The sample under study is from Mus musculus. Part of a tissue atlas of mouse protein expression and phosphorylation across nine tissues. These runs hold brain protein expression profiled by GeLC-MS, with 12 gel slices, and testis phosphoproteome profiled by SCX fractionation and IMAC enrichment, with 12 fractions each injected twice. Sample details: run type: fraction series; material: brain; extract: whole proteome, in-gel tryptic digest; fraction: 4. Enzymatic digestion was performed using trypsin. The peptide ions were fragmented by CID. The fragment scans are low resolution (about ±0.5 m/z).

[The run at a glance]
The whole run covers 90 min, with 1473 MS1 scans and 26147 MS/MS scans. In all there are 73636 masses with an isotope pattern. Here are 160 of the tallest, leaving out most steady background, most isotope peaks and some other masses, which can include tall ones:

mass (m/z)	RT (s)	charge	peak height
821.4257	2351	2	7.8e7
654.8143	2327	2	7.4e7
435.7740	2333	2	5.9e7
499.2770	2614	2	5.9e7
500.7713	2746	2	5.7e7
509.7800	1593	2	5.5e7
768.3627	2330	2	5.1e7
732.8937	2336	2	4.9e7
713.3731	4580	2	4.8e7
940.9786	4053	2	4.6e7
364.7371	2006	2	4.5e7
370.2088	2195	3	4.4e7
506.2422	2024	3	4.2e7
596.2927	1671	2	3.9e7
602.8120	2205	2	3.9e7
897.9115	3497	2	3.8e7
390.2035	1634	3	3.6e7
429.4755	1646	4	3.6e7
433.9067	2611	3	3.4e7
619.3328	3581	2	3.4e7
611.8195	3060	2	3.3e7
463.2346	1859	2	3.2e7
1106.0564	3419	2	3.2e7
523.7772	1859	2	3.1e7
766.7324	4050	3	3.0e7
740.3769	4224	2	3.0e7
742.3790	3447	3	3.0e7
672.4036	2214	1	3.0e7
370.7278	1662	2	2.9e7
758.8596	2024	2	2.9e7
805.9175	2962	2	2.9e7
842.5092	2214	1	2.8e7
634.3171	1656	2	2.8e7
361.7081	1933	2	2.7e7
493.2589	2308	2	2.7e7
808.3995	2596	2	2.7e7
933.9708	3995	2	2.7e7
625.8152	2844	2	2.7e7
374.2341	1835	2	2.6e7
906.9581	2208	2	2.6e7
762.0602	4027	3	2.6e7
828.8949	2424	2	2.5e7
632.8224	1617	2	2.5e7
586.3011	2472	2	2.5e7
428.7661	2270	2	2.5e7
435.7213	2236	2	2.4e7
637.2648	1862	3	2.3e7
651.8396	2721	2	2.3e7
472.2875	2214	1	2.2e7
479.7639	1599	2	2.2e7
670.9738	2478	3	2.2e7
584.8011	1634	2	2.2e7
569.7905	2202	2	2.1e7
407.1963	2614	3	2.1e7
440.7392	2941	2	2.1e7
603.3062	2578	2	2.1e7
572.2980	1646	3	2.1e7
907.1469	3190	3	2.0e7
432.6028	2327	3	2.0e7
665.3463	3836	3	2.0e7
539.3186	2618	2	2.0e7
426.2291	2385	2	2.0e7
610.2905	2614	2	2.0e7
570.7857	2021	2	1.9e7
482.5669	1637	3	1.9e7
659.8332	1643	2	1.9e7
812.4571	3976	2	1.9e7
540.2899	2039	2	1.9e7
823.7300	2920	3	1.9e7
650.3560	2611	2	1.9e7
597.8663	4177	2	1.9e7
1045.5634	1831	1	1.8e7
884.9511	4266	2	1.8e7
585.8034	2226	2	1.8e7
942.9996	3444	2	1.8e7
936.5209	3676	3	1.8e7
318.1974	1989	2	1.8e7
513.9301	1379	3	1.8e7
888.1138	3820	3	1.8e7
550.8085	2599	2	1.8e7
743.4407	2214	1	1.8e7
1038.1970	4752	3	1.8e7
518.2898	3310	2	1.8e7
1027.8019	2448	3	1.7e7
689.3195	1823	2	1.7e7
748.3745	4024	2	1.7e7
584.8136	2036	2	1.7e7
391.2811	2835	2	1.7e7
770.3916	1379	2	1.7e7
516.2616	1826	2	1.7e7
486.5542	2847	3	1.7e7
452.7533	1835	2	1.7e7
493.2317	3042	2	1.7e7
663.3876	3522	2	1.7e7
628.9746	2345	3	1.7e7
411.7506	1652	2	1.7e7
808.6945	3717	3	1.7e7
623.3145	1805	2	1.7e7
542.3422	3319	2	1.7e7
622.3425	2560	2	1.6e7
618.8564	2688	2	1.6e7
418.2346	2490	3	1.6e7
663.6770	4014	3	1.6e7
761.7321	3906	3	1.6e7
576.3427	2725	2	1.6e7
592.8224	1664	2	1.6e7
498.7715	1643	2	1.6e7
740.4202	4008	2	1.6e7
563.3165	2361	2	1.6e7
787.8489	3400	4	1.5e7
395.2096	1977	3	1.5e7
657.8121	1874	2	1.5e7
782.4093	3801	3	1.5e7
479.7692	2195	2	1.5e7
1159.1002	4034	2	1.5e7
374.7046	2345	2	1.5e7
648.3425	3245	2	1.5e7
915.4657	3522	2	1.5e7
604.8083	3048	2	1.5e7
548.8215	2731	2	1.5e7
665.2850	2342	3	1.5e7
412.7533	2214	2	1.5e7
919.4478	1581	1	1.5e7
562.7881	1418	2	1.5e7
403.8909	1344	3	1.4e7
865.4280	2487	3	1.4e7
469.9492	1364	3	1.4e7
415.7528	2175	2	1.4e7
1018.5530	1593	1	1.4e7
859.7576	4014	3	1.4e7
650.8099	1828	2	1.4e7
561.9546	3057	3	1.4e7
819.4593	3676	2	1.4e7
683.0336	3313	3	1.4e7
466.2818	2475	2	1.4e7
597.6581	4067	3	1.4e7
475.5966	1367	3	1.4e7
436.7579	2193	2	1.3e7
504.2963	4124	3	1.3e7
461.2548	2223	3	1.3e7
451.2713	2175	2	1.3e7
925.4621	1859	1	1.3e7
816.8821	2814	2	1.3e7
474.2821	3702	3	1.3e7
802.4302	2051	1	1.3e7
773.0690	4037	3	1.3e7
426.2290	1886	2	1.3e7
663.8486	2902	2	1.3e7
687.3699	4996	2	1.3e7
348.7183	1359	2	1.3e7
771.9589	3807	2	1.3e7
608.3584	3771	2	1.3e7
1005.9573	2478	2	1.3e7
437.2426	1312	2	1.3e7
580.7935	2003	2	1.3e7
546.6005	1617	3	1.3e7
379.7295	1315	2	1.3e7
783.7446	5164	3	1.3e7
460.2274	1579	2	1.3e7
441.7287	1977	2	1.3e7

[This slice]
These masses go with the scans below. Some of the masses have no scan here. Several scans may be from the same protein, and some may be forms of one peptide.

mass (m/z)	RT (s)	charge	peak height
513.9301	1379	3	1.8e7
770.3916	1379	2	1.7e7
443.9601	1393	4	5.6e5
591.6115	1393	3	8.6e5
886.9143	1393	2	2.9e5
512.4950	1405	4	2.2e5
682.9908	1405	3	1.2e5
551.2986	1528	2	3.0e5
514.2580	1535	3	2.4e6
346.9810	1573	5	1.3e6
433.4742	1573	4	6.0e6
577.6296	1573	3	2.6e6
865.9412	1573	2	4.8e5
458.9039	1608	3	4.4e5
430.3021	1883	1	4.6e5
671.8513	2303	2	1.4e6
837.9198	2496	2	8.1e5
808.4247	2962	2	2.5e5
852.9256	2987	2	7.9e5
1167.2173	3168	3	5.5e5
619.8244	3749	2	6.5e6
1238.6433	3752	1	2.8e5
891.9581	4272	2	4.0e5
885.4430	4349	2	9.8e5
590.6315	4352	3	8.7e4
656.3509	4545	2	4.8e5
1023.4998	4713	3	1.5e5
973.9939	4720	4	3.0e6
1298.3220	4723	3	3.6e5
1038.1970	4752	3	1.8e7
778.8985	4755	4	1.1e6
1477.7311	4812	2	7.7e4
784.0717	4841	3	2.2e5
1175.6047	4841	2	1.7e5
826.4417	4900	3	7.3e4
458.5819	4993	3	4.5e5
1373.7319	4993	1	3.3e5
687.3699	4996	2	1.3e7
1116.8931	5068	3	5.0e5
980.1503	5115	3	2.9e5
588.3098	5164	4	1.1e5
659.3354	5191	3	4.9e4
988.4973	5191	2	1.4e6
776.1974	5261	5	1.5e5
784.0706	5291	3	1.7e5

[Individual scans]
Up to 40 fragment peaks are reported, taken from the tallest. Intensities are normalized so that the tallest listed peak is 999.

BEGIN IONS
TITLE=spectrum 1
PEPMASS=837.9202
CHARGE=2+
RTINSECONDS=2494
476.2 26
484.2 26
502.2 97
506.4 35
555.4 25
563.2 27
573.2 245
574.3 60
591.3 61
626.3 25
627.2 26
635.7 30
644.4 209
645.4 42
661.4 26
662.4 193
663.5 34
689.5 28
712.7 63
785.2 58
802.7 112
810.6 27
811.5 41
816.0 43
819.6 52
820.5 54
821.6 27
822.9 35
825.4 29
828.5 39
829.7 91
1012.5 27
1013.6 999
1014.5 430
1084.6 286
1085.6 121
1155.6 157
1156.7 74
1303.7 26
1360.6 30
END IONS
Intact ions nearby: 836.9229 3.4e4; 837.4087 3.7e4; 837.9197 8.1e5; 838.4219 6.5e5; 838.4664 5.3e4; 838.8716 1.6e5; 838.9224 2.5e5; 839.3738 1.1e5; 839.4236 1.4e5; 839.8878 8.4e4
Sequence: SVDAFAAPSPASTASPAK
Reliability: 0.90
Fragment matches: b5-H2O 502.2 | a6 563.2 | b6-H2O 573.2 | b6 591.3 | b7-H2O or y7-NH3 644.4 | y7 661.4 | b7 662.4 | b7 iso1 663.5 | y9-H2O 811.5 | b9-H2O 828.5 | y11 1013.6 | y12 1084.6 | y12 iso1 1085.6 | y13 1155.6 | y13 iso1 1156.7 | b15 1360.6

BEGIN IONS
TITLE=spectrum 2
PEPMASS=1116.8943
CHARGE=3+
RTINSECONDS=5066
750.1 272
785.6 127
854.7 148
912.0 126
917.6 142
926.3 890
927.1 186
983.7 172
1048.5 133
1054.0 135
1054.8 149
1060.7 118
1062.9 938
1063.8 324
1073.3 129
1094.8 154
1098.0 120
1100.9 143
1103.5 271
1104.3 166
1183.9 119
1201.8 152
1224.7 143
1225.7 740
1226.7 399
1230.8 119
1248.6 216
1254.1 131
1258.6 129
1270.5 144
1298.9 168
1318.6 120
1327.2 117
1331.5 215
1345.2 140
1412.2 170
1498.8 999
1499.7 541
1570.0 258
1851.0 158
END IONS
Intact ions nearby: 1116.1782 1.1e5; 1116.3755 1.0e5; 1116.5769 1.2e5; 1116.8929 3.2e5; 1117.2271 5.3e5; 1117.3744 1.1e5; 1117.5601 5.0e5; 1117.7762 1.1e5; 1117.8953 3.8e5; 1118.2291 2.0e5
Sequence: VAEQVGIDKGDIPDLTQAPSSLMETLEQHLN
Reliability: 0.60
Fragment matches: y13^2 750.1 | y14^2 785.6 | y7 854.7 | b18^2 926.3 | y8 983.7 | y19^2 1062.9 | b30^3 1073.3 | b11-H2O 1094.8 | b23^2 1183.9 | b12 1225.7 | b12 iso1 1226.7 | b25^2 1298.9 | y26^2 1412.2 | y13 1498.8 | y13 iso1 1499.7 | y14 1570.0 | b18 1851.0

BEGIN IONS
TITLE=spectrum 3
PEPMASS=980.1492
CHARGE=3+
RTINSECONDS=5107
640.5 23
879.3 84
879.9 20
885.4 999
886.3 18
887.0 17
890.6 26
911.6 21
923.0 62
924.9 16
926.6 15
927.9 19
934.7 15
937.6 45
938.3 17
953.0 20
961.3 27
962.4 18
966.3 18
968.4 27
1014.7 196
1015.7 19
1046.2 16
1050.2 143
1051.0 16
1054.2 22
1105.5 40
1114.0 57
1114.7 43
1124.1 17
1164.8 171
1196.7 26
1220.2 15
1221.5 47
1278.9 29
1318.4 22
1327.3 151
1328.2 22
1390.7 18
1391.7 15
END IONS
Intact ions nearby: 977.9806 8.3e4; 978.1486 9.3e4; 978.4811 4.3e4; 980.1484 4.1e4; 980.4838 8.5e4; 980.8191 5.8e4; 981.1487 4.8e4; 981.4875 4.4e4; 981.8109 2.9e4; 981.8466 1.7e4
Sequence: GDIPDLTQAPSSLMETLEQHLN(deam)TLEGK
Reliability: 0.55
Close rivals: GDIPDLTQAPSSLMETLEQ(deam)HLNTLEGK 0.25
Fragment matches (first sequence): y15^2 879.3 | b17^2 or y24^3 885.4 | b9 911.6 | y26^3 961.3 | y18^2 1014.7 | y19^2 1050.2 | y20^2 1114.0 | y21^2 1164.8 | b22^2 1196.7 | y22^2 1221.5 | y23^2 1278.9 | y24-H2O^2 1318.4 | y24^2 1327.3

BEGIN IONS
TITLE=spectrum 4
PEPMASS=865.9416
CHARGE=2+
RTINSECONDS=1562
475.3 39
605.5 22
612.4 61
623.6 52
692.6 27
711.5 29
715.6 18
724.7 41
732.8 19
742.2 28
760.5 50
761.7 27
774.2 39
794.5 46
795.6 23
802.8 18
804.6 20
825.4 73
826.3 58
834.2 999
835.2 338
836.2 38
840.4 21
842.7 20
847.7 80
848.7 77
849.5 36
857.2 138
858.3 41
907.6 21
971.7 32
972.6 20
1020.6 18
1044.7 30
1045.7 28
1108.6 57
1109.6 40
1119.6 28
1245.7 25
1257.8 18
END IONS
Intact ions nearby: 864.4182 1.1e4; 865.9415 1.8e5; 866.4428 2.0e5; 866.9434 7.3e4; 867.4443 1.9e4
Sequence: ALVTTHHLM(ox)VHGNER
Reliability: 0.99
Fragment matches: y4 475.3 | b6-H2O 605.5 | y5 612.4 | y6 711.5 | b7 760.5 | b7 iso1 761.7 | y7-H2O 840.4 | precursor-H2O^2 857.2 | y8 971.7 | y8 iso1 972.6 | b9 1020.6 | y9 1108.6 | y9 iso1 1109.6 | b10 1119.6 | y10 1245.7

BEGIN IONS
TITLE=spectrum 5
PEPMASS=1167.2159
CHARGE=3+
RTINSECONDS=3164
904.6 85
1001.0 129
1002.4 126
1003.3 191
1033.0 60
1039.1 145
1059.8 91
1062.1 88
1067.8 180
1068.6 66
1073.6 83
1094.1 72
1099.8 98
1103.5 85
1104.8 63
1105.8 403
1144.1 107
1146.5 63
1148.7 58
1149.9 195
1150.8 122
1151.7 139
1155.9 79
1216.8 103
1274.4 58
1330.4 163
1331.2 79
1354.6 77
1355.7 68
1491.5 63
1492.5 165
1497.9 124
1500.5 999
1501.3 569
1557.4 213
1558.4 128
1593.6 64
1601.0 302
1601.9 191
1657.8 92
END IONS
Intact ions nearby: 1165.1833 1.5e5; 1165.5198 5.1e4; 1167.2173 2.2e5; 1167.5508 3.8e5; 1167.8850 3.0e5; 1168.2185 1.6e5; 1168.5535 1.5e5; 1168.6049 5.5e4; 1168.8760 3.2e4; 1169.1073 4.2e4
Sequence: SVISNPNENLINSNPVHNSDSANTEQAYLSDR
Reliability: 0.90
Fragment matches: y16^2 904.6 | y18^2 1002.4 | y19^2 1059.8 | y29^3 1067.8 | b20^2 1073.6 | y20-H2O^2 1094.1 | y22^2 1216.8 | y24^2 1330.4 | y12 1354.6 | y12 iso1 1355.7 | y27^2 1500.5 | y28^2 1557.4 | b15 1593.6 | y29^2 1601.0

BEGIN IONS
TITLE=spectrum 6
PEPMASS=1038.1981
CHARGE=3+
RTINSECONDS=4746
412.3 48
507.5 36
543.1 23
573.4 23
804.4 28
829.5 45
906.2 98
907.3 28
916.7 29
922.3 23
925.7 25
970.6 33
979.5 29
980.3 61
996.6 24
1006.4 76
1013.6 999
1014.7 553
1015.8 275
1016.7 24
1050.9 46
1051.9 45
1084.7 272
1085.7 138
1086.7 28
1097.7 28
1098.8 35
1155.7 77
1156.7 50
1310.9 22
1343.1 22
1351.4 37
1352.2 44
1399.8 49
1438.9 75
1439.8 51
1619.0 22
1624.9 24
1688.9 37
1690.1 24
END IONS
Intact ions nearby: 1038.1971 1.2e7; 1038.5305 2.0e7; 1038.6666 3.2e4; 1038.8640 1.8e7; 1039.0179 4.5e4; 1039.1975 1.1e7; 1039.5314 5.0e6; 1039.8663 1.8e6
Compared with scan 1, this peptide measures about 1437.75 Da heavier. The peaks in common include scan 1's y11, y12 and y13.
Sequence: GASPVPESSLTADLLSVDAFAAPSPASTASPAK
Reliability: 0.90
Fragment matches: b5 412.3 | y11^2 507.5 | y12^2 543.1 | y9 829.5 | b19^2 906.2 | y10 916.7 | b20-H2O^2 970.6 | y11-NH3 996.6 | y11 1013.6 | y11 iso1 1014.7 | y12 1084.7 | y12 iso1 1085.7 | b12 1097.7 | y13 1155.7 | y13 iso1 1156.7 | y28^2 1351.4 | b30^2 1399.8 | b15 1438.9 | b15 iso1 1439.8 | b17 1624.9

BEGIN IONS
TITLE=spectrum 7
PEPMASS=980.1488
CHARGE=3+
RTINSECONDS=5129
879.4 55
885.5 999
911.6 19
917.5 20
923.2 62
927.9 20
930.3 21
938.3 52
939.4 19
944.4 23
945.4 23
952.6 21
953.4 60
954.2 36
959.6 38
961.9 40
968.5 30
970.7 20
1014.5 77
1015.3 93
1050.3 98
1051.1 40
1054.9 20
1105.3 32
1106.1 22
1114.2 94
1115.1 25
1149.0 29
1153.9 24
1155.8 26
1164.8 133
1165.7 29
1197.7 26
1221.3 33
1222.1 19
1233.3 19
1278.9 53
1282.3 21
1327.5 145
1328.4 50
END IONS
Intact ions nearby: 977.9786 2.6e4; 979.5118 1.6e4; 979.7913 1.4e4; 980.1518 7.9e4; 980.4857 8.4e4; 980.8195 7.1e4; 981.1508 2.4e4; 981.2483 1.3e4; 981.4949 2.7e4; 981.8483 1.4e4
Sequence: GDIPDLTQAPSSLMETLEQHLN(deam)TLEGK
Reliability: 0.50
Close rivals: GDIPDLTQAPSSLMETLEQ(deam)HLNTLEGK 0.20
Fragment matches (first sequence): b17^2 885.5 | y19^2 1050.3 | y20^2 1114.2 | y21^2 1164.8 | y22^2 1221.3 | y24^2 1327.5

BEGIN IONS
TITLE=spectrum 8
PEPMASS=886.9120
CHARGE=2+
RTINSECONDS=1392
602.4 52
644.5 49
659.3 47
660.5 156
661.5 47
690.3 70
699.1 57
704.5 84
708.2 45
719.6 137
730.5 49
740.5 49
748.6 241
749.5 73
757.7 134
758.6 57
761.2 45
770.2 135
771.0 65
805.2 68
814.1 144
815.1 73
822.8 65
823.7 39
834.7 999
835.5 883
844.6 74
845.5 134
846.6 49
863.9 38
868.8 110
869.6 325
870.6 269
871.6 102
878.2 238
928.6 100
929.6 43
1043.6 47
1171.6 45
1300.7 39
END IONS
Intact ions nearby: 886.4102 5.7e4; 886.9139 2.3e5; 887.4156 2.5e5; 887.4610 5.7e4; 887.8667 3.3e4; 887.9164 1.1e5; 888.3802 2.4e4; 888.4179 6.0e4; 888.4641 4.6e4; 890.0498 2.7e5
Sequence: SFTHEQDSHGNSSVIK
Reliability: 0.99
Fragment matches: b5 602.4 | y7 704.5 | y13^2 719.6 | b6 730.5 | b14^2 757.7 | y14^2 770.2 | b15^2 814.1 | y15-H2O^2 834.7 | b7 845.5 | b7 iso1 846.6 | precursor-H2O^2 878.2 | y9 928.6 | y9 iso1 929.6 | y10 1043.6 | y11 1171.6 | y12 1300.7

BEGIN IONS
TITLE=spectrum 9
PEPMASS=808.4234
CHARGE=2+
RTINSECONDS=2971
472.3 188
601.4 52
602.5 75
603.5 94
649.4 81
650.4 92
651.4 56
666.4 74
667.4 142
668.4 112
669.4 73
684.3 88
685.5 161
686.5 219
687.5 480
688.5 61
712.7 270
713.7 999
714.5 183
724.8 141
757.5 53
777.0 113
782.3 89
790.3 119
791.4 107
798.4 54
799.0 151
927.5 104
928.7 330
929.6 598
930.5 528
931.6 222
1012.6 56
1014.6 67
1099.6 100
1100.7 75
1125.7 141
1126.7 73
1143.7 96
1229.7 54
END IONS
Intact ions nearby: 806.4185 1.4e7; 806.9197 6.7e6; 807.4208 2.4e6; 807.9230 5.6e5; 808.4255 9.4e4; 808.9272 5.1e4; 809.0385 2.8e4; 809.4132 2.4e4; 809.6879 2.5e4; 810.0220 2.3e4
Sequence: R(cit)GDGKGLSASAPQTAAK
Reliability: 0.35
Fragment matches: b7-H2O 667.4 | b7 685.5 | y7 686.5 | y13 1229.7

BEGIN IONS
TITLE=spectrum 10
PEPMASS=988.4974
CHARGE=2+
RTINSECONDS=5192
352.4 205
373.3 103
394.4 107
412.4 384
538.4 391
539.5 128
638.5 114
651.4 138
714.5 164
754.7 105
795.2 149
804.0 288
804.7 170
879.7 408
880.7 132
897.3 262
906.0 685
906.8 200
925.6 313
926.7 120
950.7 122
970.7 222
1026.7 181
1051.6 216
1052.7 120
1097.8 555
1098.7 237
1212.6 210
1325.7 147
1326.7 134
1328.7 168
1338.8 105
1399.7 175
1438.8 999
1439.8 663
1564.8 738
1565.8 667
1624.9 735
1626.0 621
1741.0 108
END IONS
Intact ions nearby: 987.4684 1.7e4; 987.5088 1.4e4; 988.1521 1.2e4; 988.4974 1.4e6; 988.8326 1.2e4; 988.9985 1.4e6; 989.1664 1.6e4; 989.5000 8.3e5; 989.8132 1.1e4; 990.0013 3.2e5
Relative to scan 6, this peptide measures about 1136.59 Da lighter. Shared peaks include scan 6's b5, b12, b15 and b17.
Sequence: GASPVPESSLTADLLSVDAF
Reliability: 0.90
Fragment matches: y3 352.4 | b5-H2O 394.4 | b5 412.4 | y5 538.4 | y5 iso1 539.5 | b7 638.5 | y6 651.4 | y8 879.7 | y8 iso1 880.7 | b10 925.6 | b10 iso1 926.7 | y9 950.7 | b11 1026.7 | y10 1051.6 | y10 iso1 1052.7 | b12 1097.8 | b12 iso1 1098.7 | b13 1212.6 | b14 1325.7 | b14 iso1 1326.7 | y13 1338.8 | b15 1438.8 | b15 iso1 1439.8 | y15 1564.8 | y15 iso1 1565.8 | b17 1624.9 | b17 iso1 1626.0

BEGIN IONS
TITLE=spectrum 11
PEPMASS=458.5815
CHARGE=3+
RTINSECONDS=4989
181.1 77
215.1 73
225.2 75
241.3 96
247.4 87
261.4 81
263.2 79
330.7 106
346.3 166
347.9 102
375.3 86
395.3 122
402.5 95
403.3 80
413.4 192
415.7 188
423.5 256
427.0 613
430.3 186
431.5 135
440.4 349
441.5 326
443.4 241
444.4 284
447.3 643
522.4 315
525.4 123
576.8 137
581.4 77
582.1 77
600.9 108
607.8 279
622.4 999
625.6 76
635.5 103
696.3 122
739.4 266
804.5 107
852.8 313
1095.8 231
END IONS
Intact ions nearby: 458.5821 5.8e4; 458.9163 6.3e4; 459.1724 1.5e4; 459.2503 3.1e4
Sequence: DPLADLNIKDFL
Reliability: 0.99
Fragment matches: y6^2 375.3 | b8^2 427.0 | y4 522.4 | y10^2 581.4 | b6 625.6 | y5 635.5 | b7 739.4 | b8 852.8 | b10 1095.8

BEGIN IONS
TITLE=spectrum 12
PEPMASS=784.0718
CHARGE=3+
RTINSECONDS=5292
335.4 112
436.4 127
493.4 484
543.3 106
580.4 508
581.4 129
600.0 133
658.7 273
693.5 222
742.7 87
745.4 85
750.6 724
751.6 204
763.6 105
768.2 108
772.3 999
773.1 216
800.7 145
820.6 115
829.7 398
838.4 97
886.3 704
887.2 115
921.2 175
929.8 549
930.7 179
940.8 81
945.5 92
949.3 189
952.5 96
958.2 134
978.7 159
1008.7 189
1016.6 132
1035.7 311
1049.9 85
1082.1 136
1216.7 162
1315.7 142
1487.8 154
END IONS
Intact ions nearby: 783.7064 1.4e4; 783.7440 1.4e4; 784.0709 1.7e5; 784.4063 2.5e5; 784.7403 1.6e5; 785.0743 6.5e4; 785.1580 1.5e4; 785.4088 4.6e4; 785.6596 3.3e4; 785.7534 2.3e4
Sequence: GLGSDLDSSLASLVGN(deam)LGISGTTSK
Reliability: 0.95
Fragment matches: y3 335.4 | y4 436.4 | y5 493.4 | b6 543.3 | y6 580.4 | y6 iso1 581.4 | b13-H2O^2 600.0 | b14^2 658.7 | y7 693.5 | b8 745.4 | y8 750.6 | y8 iso1 751.6 | b18-H2O^2 820.6 | b18^2 829.7 | b19^2 886.3 | b20^2 929.8 | b10 945.5 | b21-H2O^2 949.3 | b21^2 958.2 | y10 978.7 | b22^2 1008.7 | b11 1016.6 | y11 1035.7 | b13 1216.7 | b14 1315.7 | b16 1487.8

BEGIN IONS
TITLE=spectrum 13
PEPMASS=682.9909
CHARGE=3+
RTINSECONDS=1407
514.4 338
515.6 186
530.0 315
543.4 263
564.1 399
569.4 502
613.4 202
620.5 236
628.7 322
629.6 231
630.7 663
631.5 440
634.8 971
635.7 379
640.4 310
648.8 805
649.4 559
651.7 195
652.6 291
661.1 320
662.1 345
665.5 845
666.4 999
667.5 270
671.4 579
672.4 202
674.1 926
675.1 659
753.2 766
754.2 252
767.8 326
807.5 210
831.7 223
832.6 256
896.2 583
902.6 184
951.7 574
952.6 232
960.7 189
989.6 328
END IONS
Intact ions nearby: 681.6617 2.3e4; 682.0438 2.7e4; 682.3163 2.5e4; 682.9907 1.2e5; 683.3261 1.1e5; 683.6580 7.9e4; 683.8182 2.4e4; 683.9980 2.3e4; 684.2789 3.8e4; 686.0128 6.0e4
Sequence: KQGGGDHQIHSASDDEIPR
Reliability: 0.99
Fragment matches: y4 514.4 | b10^2 530.0 | b6 543.4 | y10^2 564.1 | y11^2 620.5 | y18^3 640.4 | b13^2 652.6 | y13^2 753.2 | b15^2 767.8 | b16^2 or y7 831.7 | y17^2 896.2 | y8 902.6 | y9 989.6

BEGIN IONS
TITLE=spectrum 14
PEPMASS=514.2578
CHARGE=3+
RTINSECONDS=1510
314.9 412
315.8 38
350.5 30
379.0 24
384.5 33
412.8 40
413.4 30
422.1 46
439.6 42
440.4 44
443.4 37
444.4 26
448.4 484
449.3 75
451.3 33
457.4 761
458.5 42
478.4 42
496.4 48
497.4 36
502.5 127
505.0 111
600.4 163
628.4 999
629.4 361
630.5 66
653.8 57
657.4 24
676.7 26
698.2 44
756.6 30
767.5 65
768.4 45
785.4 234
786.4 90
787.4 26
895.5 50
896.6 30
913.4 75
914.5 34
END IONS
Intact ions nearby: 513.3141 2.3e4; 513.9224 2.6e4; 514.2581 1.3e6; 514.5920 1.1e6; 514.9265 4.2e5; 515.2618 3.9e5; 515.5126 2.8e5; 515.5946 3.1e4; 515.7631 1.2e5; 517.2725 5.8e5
Sequence: KPGNN(deam)EGSGAPSPLSK
Reliability: 0.40
Close rivals: KPGN(deam)NEGSGAPSPLSK 0.35
Fragment matches (first sequence): y6^2 314.9 | y8^2 379.0 | b10-H2O^2 448.4 | b10^2 457.4 | y6 628.4 | y6 iso1 629.4 | y8 756.6 | b8 785.4 | b8 iso1 786.4 | b10 913.4 | b10 iso1 914.5

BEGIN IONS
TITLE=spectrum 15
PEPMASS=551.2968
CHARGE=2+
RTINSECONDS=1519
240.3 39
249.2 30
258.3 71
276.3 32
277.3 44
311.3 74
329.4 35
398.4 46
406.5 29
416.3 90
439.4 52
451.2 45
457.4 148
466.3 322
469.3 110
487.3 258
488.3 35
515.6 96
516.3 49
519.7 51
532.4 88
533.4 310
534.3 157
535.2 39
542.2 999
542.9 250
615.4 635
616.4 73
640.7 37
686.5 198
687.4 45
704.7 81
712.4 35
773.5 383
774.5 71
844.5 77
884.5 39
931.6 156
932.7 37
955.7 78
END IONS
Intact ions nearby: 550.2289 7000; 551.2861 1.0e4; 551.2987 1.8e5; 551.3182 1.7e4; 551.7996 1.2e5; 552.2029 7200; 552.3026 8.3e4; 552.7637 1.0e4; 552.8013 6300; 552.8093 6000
Sequence: GLSASAPQTAAK
Reliability: 0.99
Fragment matches: b3-H2O 240.3 | b3 258.3 | b4-H2O 311.3 | b4 329.4 | b5-H2O 398.4 | b5 416.3 | y10-H2O^2 457.4 | y10^2 466.3 | b6-H2O 469.3 | b6 487.3 | b6 iso1 488.3 | precursor-H2O^2 542.2 | y6 615.4 | y6 iso1 616.4 | y7 686.5 | y7 iso1 687.4 | b8 712.4 | y8 773.5 | y8 iso1 774.5 | y9 844.5 | b10 884.5 | y10 931.6 | y10 iso1 932.7 | b11 955.7

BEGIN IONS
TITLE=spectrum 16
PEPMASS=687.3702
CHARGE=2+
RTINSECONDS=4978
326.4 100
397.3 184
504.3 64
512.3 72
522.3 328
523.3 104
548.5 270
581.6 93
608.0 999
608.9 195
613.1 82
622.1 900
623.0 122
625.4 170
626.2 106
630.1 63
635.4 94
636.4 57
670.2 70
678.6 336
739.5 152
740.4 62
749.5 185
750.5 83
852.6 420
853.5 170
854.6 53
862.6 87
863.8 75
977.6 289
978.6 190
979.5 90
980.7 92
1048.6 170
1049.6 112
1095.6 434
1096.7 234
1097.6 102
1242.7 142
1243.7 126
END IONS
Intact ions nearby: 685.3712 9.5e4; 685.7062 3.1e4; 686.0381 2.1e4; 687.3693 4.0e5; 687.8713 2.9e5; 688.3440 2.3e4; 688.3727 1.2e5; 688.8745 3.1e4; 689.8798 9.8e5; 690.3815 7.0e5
Same neutral mass as scan 11, in a different charge state and at about the same time. Recurring here: that scan's b6, b7, b8, b10, y4, y5 and y10^2.
Sequence: DPLADLNIKDFL
Reliability: 0.99
Fragment matches: b3 326.4 | b4 397.3 | y4-H2O 504.3 | b5 512.3 | y4 522.3 | y4 iso1 523.3 | b10^2 548.5 | y10^2 581.6 | b11^2 622.1 | b6 625.4 | y11^2 630.1 | y5 635.4 | precursor-H2O^2 678.6 | b7 739.5 | b7 iso1 740.4 | y6 749.5 | y6 iso1 750.5 | b8 852.6 | b8 iso1 853.5 | y7 862.6 | y8 977.6 | y8 iso1 978.6 | b9 980.7 | y9 1048.6 | y9 iso1 1049.6 | b10 1095.6 | b10 iso1 1096.7 | b11 1242.7 | b11 iso1 1243.7

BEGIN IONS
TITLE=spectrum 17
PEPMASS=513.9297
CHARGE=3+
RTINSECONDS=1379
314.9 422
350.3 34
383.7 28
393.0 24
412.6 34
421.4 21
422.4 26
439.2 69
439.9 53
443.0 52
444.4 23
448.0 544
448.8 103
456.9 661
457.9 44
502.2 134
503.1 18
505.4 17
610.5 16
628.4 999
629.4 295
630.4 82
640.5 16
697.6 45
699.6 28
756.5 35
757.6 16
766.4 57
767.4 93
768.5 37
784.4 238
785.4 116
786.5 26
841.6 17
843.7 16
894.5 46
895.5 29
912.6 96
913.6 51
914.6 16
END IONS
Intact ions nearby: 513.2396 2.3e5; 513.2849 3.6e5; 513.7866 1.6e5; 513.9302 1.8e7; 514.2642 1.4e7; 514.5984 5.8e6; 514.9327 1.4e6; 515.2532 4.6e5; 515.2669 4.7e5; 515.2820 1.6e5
Sequence: KPGNNEGSGAPSPLSK
Reliability: 0.99
Fragment matches: y6^2 314.9 | y7^2 350.3 | b8^2 393.0 | b9^2 421.4 | y9^2 422.4 | y4 444.4 | b10-H2O^2 448.0 | b10^2 456.9 | y6 628.4 | y7 699.6 | y8 756.5 | y8 iso1 757.6 | b8-NH3 767.4 | b8-NH3 iso1 768.5 | b8 784.4 | b8 iso1 785.4 | b10-H2O 894.5 | b10 912.6 | b10 iso1 913.6

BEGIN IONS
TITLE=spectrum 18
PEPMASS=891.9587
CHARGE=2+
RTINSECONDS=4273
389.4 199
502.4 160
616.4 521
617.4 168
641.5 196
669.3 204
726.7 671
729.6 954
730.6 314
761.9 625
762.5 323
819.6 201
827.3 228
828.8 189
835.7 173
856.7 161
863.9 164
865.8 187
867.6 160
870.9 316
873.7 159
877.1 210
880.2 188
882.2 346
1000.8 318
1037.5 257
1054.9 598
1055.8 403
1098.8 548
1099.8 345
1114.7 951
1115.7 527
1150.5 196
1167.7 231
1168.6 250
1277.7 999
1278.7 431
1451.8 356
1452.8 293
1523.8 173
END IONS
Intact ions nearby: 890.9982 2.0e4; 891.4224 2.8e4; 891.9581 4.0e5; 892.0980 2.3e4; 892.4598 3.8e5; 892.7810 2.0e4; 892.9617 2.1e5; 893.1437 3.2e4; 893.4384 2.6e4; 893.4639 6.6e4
Sequence: LFAC(pam)YNDGVINLLEK
Reliability: 0.90
Fragment matches: y3 389.4 | y4 502.4 | y5 616.4 | y5 iso1 617.4 | a5 641.5 | b5 669.3 | y12^2 726.7 | y6 729.6 | y6 iso1 730.6 | y13^2 761.9 | y14^2 835.7 | y8-H2O 867.6 | y9 1000.8 | b9-NH3 1037.5 | y10 1114.7 | y10 iso1 1115.7 | b10 1167.7 | y11 1277.7 | y11 iso1 1278.7 | y12 1451.8 | y12 iso1 1452.8

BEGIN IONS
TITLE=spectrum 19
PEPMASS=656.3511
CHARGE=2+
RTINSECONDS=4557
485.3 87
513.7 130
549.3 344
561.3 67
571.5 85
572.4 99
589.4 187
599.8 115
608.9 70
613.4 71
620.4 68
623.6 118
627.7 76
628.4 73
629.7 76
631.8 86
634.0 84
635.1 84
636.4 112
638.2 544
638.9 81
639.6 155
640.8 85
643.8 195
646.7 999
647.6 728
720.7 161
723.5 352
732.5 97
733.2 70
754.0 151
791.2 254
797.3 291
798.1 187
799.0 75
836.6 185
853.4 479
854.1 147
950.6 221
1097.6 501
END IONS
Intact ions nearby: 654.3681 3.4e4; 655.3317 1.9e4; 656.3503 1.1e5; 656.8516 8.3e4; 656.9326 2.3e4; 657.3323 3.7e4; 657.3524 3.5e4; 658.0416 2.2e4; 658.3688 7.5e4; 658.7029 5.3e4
Sequence: TLFNLSNFLDK
Reliability: 0.99
Fragment matches: y9^2 549.3 | b5-H2O 571.5 | b5-NH3 572.4 | b5 589.4 | y5 636.4 | y6 723.5 | y7 836.6 | y8 950.6 | y9 1097.6

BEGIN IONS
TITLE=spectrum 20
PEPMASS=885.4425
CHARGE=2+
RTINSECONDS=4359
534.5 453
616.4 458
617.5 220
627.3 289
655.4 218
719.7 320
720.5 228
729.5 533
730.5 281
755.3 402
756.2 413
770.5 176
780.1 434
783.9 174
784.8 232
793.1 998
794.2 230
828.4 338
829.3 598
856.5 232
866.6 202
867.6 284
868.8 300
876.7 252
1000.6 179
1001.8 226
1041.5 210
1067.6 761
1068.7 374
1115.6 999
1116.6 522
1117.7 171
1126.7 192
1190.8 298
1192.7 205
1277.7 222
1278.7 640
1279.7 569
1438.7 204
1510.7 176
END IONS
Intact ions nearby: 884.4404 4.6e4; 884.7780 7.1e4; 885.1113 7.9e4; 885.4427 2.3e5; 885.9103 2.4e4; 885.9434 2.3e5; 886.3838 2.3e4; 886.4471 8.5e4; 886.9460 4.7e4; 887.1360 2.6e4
Compared with scan 18, the neutral mass is about 13.03 Da lighter. Recurring here: that scan's y5, y6 and y9. Shifted by that mass, divided by the ion's charge: that scan's y12 to 1438.7, y13^2 to 755.3, y14^2 to 829.3.
Sequence: LFAC(cam)YN(deam)DGVINLLEK
Reliability: 0.98
Fragment matches: y5 616.4 | y5 iso1 617.5 | a5 627.3 | b5 655.4 | y6 729.5 | y6 iso1 730.5 | y13^2 755.3 | b6 770.5 | y7 828.4 | y14^2 829.3 | y8-H2O 867.6 | precursor-H2O^2 876.7 | y9 1000.6 | b9 1041.5 | y10 1115.6 | y10 iso1 1116.6 | y11 1278.7 | y11 iso1 1279.7 | y12 1438.7

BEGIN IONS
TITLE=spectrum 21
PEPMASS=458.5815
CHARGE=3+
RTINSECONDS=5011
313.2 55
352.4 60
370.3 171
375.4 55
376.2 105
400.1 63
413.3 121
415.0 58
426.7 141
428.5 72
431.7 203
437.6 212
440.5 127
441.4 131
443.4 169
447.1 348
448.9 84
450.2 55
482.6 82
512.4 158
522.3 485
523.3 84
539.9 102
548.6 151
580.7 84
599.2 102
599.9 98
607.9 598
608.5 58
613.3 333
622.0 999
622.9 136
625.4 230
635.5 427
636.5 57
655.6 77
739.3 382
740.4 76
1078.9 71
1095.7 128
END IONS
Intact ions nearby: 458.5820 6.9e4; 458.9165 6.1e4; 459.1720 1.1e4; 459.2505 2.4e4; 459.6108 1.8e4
The same precursor as scan 11 and at about the same time. Recurring here: scan 11's b6, b7, b8^2, b10, y4, y5 and y6^2.
Sequence: DPLADLNIKDFL
Reliability: 0.99
Fragment matches: b6^2 313.2 | b7^2 370.3 | y6^2 375.4 | y3-H2O 376.2 | b8^2 426.7 | y7^2 431.7 | b5 512.4 | y4 522.3 | y4 iso1 523.3 | b10^2 548.6 | b11-H2O^2 or b11-NH3^2 613.3 | b11^2 622.0 | b6 625.4 | y5 635.5 | y5 iso1 636.5 | b7 739.3 | b7 iso1 740.4 | b10 1095.7

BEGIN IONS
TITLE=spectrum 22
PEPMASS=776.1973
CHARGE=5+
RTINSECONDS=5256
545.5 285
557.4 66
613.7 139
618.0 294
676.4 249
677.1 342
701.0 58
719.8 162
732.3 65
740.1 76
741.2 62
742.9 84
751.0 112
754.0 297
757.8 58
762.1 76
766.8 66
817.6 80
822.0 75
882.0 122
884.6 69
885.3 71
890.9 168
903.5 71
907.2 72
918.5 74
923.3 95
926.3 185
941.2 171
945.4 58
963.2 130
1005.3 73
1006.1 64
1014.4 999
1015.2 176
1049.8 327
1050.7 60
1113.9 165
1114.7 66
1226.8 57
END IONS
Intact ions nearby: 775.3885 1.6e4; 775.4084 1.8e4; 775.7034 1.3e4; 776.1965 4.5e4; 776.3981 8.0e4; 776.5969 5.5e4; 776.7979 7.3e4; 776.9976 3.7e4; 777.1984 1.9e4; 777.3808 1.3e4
Sequence: VAEQVGIDKGDIPDLTQAPSSLMETLEQHLNTLEGK
Reliability: 0.60
Fragment matches: b12^2 613.7 | y18^3 676.4 | b14^2 719.8 | y20^3 742.9 | y14^2 822.0 | b17^2 890.9 | b18^2 926.3 | y18^2 1014.4 | y19^2 1049.8 | y20^2 1113.9

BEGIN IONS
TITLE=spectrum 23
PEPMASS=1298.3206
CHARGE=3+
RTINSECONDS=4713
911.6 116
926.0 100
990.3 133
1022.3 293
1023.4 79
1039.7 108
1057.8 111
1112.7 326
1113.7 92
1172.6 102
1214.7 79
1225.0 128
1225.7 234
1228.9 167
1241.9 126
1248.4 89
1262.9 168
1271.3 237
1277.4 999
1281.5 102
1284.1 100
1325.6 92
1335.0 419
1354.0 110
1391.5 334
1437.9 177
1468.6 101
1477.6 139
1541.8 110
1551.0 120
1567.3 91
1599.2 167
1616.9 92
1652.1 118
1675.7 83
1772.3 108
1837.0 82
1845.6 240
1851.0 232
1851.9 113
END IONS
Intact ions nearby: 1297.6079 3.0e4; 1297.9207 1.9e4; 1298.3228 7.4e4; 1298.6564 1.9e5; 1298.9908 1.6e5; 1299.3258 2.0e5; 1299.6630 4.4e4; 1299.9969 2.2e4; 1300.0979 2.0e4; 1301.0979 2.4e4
Sequence: VAEQVGIDKGDIPDLTQAPSSLM(ox)ETLEQHLNTLEGK
Reliability: 0.90
Fragment matches: y8 911.6 | b18^2 926.0 | y18^2 1022.3 | y9 1039.7 | y19^2 1057.8 | b11 1112.7 | b11 iso1 1113.7 | y21^2 1172.6 | b12 1225.7 | y22^2 1228.9 | y34^3 1241.9 | y23-H2O^2 1277.4 | y24^2 1335.0 | y25^2 1391.5 | b14 1437.9 | y27-H2O^2 1468.6 | y27^2 1477.6 | b15 1551.0 | y29^2 1599.2 | b30^2 1616.9 | b16 1652.1 | b33-H2O^2 or y15 1772.3 | b34^2 1845.6 | b18 1851.0 | b18 iso1 1851.9

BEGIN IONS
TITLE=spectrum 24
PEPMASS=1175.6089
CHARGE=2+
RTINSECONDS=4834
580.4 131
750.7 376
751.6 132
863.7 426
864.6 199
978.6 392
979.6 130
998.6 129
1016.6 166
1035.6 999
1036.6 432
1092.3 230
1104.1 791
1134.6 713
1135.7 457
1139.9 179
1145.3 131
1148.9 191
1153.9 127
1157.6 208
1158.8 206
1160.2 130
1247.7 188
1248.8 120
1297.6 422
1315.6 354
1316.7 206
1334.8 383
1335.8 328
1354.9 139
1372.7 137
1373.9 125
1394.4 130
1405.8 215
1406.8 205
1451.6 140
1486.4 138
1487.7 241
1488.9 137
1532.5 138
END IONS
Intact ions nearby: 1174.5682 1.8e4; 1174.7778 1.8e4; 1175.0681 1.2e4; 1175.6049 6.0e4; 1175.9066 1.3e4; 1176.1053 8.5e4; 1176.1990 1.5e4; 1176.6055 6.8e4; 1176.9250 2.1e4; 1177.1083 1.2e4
The same neutral mass as scan 12, in a different charge state, but 8 min earlier. The peaks in common include scan 12's b11, b14, b16, y6, y8, y10 and y11.
Sequence: GLGSDLDSSLASLVGN(deam)LGISGTTSK
Reliability: 0.90
Fragment matches: y6 580.4 | y8 750.7 | y8 iso1 751.6 | y9 863.7 | y9 iso1 864.6 | y10 978.6 | y10 iso1 979.6 | b11-H2O 998.6 | b11 1016.6 | y11 1035.6 | y11 iso1 1036.6 | y12 1134.6 | y12 iso1 1135.7 | y13 1247.7 | y13 iso1 1248.8 | b14 1315.6 | b14 iso1 1316.7 | y14 1334.8 | y14 iso1 1335.8 | b15 1372.7 | y15 1405.8 | y15 iso1 1406.8 | b16 1487.7 | b16 iso1 1488.9

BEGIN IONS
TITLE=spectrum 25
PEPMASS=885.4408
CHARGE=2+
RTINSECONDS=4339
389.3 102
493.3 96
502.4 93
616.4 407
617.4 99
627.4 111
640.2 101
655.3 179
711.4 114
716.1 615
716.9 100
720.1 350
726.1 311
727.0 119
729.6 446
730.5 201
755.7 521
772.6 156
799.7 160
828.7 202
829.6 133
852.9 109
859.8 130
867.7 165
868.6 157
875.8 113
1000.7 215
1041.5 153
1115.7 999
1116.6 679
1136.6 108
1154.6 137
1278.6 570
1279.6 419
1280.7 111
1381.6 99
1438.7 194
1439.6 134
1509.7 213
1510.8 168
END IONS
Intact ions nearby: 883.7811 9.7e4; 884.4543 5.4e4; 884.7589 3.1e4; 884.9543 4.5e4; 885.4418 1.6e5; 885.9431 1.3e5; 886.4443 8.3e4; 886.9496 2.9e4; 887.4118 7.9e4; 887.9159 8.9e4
Same precursor as scan 20 and at about the same time. The peaks in common include scan 20's b9, y5, y6, y9, y10, y11, y12 and y13^2.
Sequence: LFAC(cam)YN(deam)DGVINLLEK
Reliability: 0.95
Fragment matches: y3 389.3 | y4 502.4 | y5 616.4 | y5 iso1 617.4 | a5 627.4 | y11^2 640.2 | b5 655.3 | y12^2 720.1 | y6 729.6 | y6 iso1 730.5 | y13^2 755.7 | y7 or y14^2 828.7 | y9 1000.7 | b9 1041.5 | y10 1115.7 | y10 iso1 1116.6 | b10-H2O 1136.6 | b10 1154.6 | y11 1278.6 | y11 iso1 1279.6 | b12 1381.6 | y12 1438.7 | y12 iso1 1439.6 | y13 1509.7 | y13 iso1 1510.8

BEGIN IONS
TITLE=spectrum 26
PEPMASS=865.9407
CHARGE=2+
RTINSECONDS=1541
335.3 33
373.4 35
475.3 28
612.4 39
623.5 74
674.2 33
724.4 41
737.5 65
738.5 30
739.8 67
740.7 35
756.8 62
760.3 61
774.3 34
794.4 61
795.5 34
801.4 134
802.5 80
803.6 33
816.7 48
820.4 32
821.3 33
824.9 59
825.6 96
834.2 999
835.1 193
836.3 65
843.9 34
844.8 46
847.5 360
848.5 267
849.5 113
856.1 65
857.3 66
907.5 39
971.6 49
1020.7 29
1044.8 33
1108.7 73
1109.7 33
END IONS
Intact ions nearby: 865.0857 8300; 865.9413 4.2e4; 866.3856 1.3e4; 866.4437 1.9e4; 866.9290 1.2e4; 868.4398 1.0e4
The same precursor as scan 4 and at about the same time. Shared peaks include that scan's b9, y4, y5, y8 and y9.
Sequence: ALVTTHHLM(ox)VHGNER
Reliability: 0.90
Fragment matches: y4 475.3 | y5 612.4 | y8 971.6 | b9 1020.7 | y9 1108.7 | y9 iso1 1109.7

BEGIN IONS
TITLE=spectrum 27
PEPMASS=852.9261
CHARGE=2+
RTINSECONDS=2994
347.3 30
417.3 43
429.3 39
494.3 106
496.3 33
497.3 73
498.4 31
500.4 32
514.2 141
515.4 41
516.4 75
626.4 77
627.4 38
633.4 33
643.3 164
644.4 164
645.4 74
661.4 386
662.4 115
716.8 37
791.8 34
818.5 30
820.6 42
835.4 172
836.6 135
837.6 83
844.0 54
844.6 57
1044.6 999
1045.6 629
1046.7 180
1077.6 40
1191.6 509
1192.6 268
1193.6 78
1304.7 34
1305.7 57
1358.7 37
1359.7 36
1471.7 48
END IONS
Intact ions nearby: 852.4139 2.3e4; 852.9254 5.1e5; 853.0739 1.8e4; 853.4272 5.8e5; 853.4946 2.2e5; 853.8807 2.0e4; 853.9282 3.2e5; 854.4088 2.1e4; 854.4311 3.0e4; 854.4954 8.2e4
Sequence: GSQQLFPENEEVISK
Reliability: 0.99
Fragment matches: y3 347.3 | y4-NH3 429.3 | b5-H2O 496.3 | b5-NH3 497.3 | b5-NH3 iso1 498.4 | b5 514.2 | b5 iso1 515.4 | a6 633.4 | b6-H2O 643.3 | b6 661.4 | b6 iso1 662.4 | y12^2 716.8 | y7 818.5 | precursor-H2O^2 844.0 | y9 1044.6 | y9 iso1 1045.6 | y10 1191.6 | y10 iso1 1192.6 | y11 1304.7 | b12 1358.7 | b12 iso1 1359.7 | b13 1471.7

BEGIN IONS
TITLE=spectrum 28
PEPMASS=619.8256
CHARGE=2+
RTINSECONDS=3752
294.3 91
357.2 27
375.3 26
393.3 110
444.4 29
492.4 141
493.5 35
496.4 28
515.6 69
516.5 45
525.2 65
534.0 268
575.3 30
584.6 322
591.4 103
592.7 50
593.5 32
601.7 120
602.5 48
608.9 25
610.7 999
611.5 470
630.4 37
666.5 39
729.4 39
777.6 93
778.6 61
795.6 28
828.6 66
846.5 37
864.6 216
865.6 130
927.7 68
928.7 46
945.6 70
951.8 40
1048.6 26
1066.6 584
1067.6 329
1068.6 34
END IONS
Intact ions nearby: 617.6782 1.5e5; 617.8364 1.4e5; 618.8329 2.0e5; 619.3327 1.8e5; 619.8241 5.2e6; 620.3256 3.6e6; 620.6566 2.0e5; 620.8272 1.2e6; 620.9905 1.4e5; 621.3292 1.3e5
Sequence: ATN(deam)SSWVVVFK
Reliability: 0.99
Fragment matches: y2 294.3 | b4-H2O 357.2 | y3 393.3 | b5-H2O 444.4 | y4 492.4 | y4 iso1 493.5 | y9^2 534.0 | y10^2 584.6 | y5 591.4 | precursor-H2O^2 610.7 | b6-H2O 630.4 | b7-H2O 729.4 | y6 777.6 | y6 iso1 778.6 | b8 846.5 | y7 864.6 | y7 iso1 865.6 | b9 945.6 | y8 951.8 | y9-H2O 1048.6 | y9 1066.6 | y9 iso1 1067.6

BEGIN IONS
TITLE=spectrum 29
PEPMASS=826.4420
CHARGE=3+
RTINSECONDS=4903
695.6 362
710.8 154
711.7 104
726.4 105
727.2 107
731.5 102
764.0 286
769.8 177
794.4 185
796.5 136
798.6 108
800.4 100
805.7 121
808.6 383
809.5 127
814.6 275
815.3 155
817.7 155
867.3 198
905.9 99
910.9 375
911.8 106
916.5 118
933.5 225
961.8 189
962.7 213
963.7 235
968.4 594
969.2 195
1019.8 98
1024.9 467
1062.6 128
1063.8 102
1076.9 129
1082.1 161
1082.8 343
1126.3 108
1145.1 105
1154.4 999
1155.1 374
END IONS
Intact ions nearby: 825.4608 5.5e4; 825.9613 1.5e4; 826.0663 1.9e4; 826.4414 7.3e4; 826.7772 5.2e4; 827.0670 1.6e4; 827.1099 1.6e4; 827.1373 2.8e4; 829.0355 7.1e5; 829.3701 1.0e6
Sequence: GLGSDLDSSLASLVGNLGISGTTSKK
Reliability: 0.90
Fragment matches: y15^2 731.5 | b17^2 800.4 | y18^2 867.3 | y19^2 910.9 | y20^2 968.4 | y21^2 1024.9 | y22^2 1082.1 | y24^2 1154.4

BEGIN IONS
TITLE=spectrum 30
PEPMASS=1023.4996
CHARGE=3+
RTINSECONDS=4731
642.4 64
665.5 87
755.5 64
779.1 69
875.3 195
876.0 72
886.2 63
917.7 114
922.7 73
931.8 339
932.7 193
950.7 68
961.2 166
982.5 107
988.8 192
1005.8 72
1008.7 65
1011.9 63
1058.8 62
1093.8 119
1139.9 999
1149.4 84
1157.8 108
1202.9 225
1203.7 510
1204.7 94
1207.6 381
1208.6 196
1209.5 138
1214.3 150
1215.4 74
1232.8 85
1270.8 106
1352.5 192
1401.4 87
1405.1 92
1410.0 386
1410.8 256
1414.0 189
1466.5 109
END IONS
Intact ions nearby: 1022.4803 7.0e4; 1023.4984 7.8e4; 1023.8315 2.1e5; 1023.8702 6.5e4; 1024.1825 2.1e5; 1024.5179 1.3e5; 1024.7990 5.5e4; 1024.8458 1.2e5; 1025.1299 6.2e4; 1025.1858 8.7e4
Sequence: HLDYLIQATNETNVNIPQMADTLFER with a sodium ion in place of a proton (+21.982 Da); the site is not settled
Reliability: 0.40
Fragment matches: b5 642.4 | y5 665.5 | b6 755.5 | y15^2 or b15^2 875.3 | b16-H2O^2 922.7 | b16^2 931.8 | y16^2 950.7 | y8 982.5 | y19^2 1093.8 | y20^2 1157.8 | b21^2 1202.9 | y10 1207.6 | y10 iso1 1208.6 | y21^2 1214.3 | y22^2 1270.8 | y23^2 1352.5 | y24^2 1410.0 | y25^2 1466.5

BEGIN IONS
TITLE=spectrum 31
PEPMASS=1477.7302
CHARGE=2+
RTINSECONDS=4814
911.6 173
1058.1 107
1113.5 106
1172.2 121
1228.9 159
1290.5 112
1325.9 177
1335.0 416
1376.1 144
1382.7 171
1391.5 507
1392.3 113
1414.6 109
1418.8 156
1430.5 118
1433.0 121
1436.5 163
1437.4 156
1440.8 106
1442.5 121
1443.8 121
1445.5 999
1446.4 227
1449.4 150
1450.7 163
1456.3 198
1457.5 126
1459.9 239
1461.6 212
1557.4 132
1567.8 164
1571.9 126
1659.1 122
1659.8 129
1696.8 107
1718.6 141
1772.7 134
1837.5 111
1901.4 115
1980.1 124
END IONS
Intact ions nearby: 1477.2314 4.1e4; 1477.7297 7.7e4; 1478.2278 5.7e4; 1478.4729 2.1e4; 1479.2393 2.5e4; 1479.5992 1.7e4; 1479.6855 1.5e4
Sequence: GDIPDLTQAPSSLM(ox)ETLEQHLNTLEGK as its M+1 isotope
Reliability: 0.40
Close rivals: GDIPDLTQAPSSLM(ox)ETLEQHLN(deam)TLEGK 0.35; GDIPDLTQAPSSLM(ox)ETLEQ(deam)HLNTLEGK 0.10
Fragment matches (first sequence): y8 or b9 911.6 | y21^2 1172.2 | y22^2 1228.9 | y24^2 1335.0 | y12 1382.7 | y25^2 1391.5 | b15 1571.9 | y14 1659.1

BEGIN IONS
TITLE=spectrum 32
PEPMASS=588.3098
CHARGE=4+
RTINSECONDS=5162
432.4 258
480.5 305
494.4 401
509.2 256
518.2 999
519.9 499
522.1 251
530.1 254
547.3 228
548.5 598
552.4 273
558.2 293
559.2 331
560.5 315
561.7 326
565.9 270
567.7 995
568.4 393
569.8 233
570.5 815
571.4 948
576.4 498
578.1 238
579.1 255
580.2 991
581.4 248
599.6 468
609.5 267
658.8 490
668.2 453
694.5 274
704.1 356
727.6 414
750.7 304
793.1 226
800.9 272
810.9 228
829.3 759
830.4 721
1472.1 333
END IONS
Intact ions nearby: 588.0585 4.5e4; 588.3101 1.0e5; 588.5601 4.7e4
The same neutral mass as scan 12, in a different charge state, but 2 min earlier. Shared peaks include that scan's b14^2, y6 and y8.
Sequence: GLGSDLDSSLASLVGN(deam)LGISGTTSK
Reliability: 0.75
Close rivals: GLGSDLDSSLASLVGNLGISGTTSK as its M+1 isotope 0.10
Fragment matches (first sequence): y9^2 432.4 | b11^2 509.2 | b12^2 552.4 | y6 580.2 | b14^2 658.8 | y14^2 668.2 | y15-H2O^2 694.5 | b8-H2O 727.6 | y8 750.7 | b17^2 800.9

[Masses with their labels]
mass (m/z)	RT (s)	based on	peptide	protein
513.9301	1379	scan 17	KPGNNEGSGAPSPLSK	Snap91
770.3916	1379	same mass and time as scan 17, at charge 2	KPGNNEGSGAPSPLSK	Snap91
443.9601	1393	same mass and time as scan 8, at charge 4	SFTHEQDSHGNSSVIK	Btbd8
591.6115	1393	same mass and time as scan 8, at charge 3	SFTHEQDSHGNSSVIK	Btbd8
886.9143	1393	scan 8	SFTHEQDSHGNSSVIK	Btbd8
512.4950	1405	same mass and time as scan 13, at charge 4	KQGGGDHQIHSASDDEIPR	Btbd8
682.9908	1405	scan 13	KQGGGDHQIHSASDDEIPR	Btbd8
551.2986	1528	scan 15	GLSASAPQTAAK	Btbd8
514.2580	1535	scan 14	KPGNN(deam)EGSGAPSPLSK (only a guess)	Snap91, if the peptide is right
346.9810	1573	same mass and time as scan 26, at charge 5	ALVTTHHLM(ox)VHGNER	Snap91
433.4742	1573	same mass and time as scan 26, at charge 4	ALVTTHHLM(ox)VHGNER	Snap91
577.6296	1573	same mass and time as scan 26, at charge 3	ALVTTHHLM(ox)VHGNER	Snap91
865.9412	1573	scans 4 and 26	ALVTTHHLM(ox)VHGNER	Snap91
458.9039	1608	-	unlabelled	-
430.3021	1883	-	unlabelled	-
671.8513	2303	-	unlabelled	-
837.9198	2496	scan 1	SVDAFAAPSPASTASPAK	Snap91
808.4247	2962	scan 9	R(cit)GDGKGLSASAPQTAAK (only a guess)	Btbd8, if the peptide is right
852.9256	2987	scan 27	GSQQLFPENEEVISK	Btbd8
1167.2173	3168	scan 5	SVISNPNENLINSNPVHNSDSANTEQAYLSDR	Btbd8
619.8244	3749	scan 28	ATN(deam)SSWVVVFK	Snap91
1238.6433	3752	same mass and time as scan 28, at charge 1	ATN(deam)SSWVVVFK	Snap91
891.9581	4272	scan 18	LFAC(pam)YNDGVINLLEK	Snap91
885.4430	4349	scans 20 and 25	LFAC(cam)YN(deam)DGVINLLEK	Snap91
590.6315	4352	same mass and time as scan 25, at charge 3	LFAC(cam)YN(deam)DGVINLLEK	Snap91
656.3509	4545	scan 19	TLFNLSNFLDK	Snap91 (or a close relative)
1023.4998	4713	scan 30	HLDYLIQATNETNVNIPQMADTLFER + a sodium ion in place of a proton (+21.982 Da) (site open) (only a guess)	Snap91, if the peptide is right
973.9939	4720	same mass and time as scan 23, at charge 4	VAEQVGIDKGDIPDLTQAPSSLM(ox)ETLEQHLNTLEGK	Snap91
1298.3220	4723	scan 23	VAEQVGIDKGDIPDLTQAPSSLM(ox)ETLEQHLNTLEGK	Snap91
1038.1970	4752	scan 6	GASPVPESSLTADLLSVDAFAAPSPASTASPAK	Snap91
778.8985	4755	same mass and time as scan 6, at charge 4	GASPVPESSLTADLLSVDAFAAPSPASTASPAK	Snap91
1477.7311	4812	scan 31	GDIPDLTQAPSSLM(ox)ETLEQHLNTLEGK as its M+1 isotope (uncertain)	Snap91
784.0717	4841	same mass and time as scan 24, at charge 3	GLGSDLDSSLASLVGN(deam)LGISGTTSK	Snap91
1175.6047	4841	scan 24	GLGSDLDSSLASLVGN(deam)LGISGTTSK	Snap91
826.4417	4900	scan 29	GLGSDLDSSLASLVGNLGISGTTSKK	Snap91
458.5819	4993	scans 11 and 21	DPLADLNIKDFL	Snap91
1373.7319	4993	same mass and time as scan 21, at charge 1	DPLADLNIKDFL	Snap91
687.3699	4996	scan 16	DPLADLNIKDFL	Snap91
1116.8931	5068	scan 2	VAEQVGIDKGDIPDLTQAPSSLMETLEQHLN (uncertain)	Snap91, if the peptide is right
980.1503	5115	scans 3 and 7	GDIPDLTQAPSSLMETLEQHLN(deam)TLEGK (uncertain)	Snap91, if the peptide is right
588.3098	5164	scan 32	GLGSDLDSSLASLVGN(deam)LGISGTTSK (uncertain)	Snap91
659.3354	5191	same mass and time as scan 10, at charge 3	GASPVPESSLTADLLSVDAF	Snap91
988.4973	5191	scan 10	GASPVPESSLTADLLSVDAF	Snap91
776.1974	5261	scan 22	VAEQVGIDKGDIPDLTQAPSSLMETLEQHLNTLEGK (uncertain)	Snap91, if the peptide is right
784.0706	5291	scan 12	GLGSDLDSSLASLVGN(deam)LGISGTTSK	Snap91

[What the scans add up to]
- Scans 1, 4, 6, 10, 11, 12, 16, 17, 18, 19, 20, 21, 23, 24, 25, 26, 28, 29, 31 and 32: 13 peptides of Clathrin coat assembly protein AP180 (Snap91, Q61548). These scans cover residues 67-92, 102-112, 207-221, 253-304, 598-630, 750-775 and 890-901 of its 901 residues. 1 of the peptides could also come from a close relative. Scans 2, 3, 7, 14, 22 and 30 may belong here too.
- Scans 5, 8, 13, 15 and 27: 5 peptides of BTB/POZ domain-containing protein 8 (Btbd8, D3YUB6). These scans cover residues 788-803, 809-820, 1056-1087, 1285-1303 and 1503-1517 of its 1751 residues. Scan 9 may belong here too.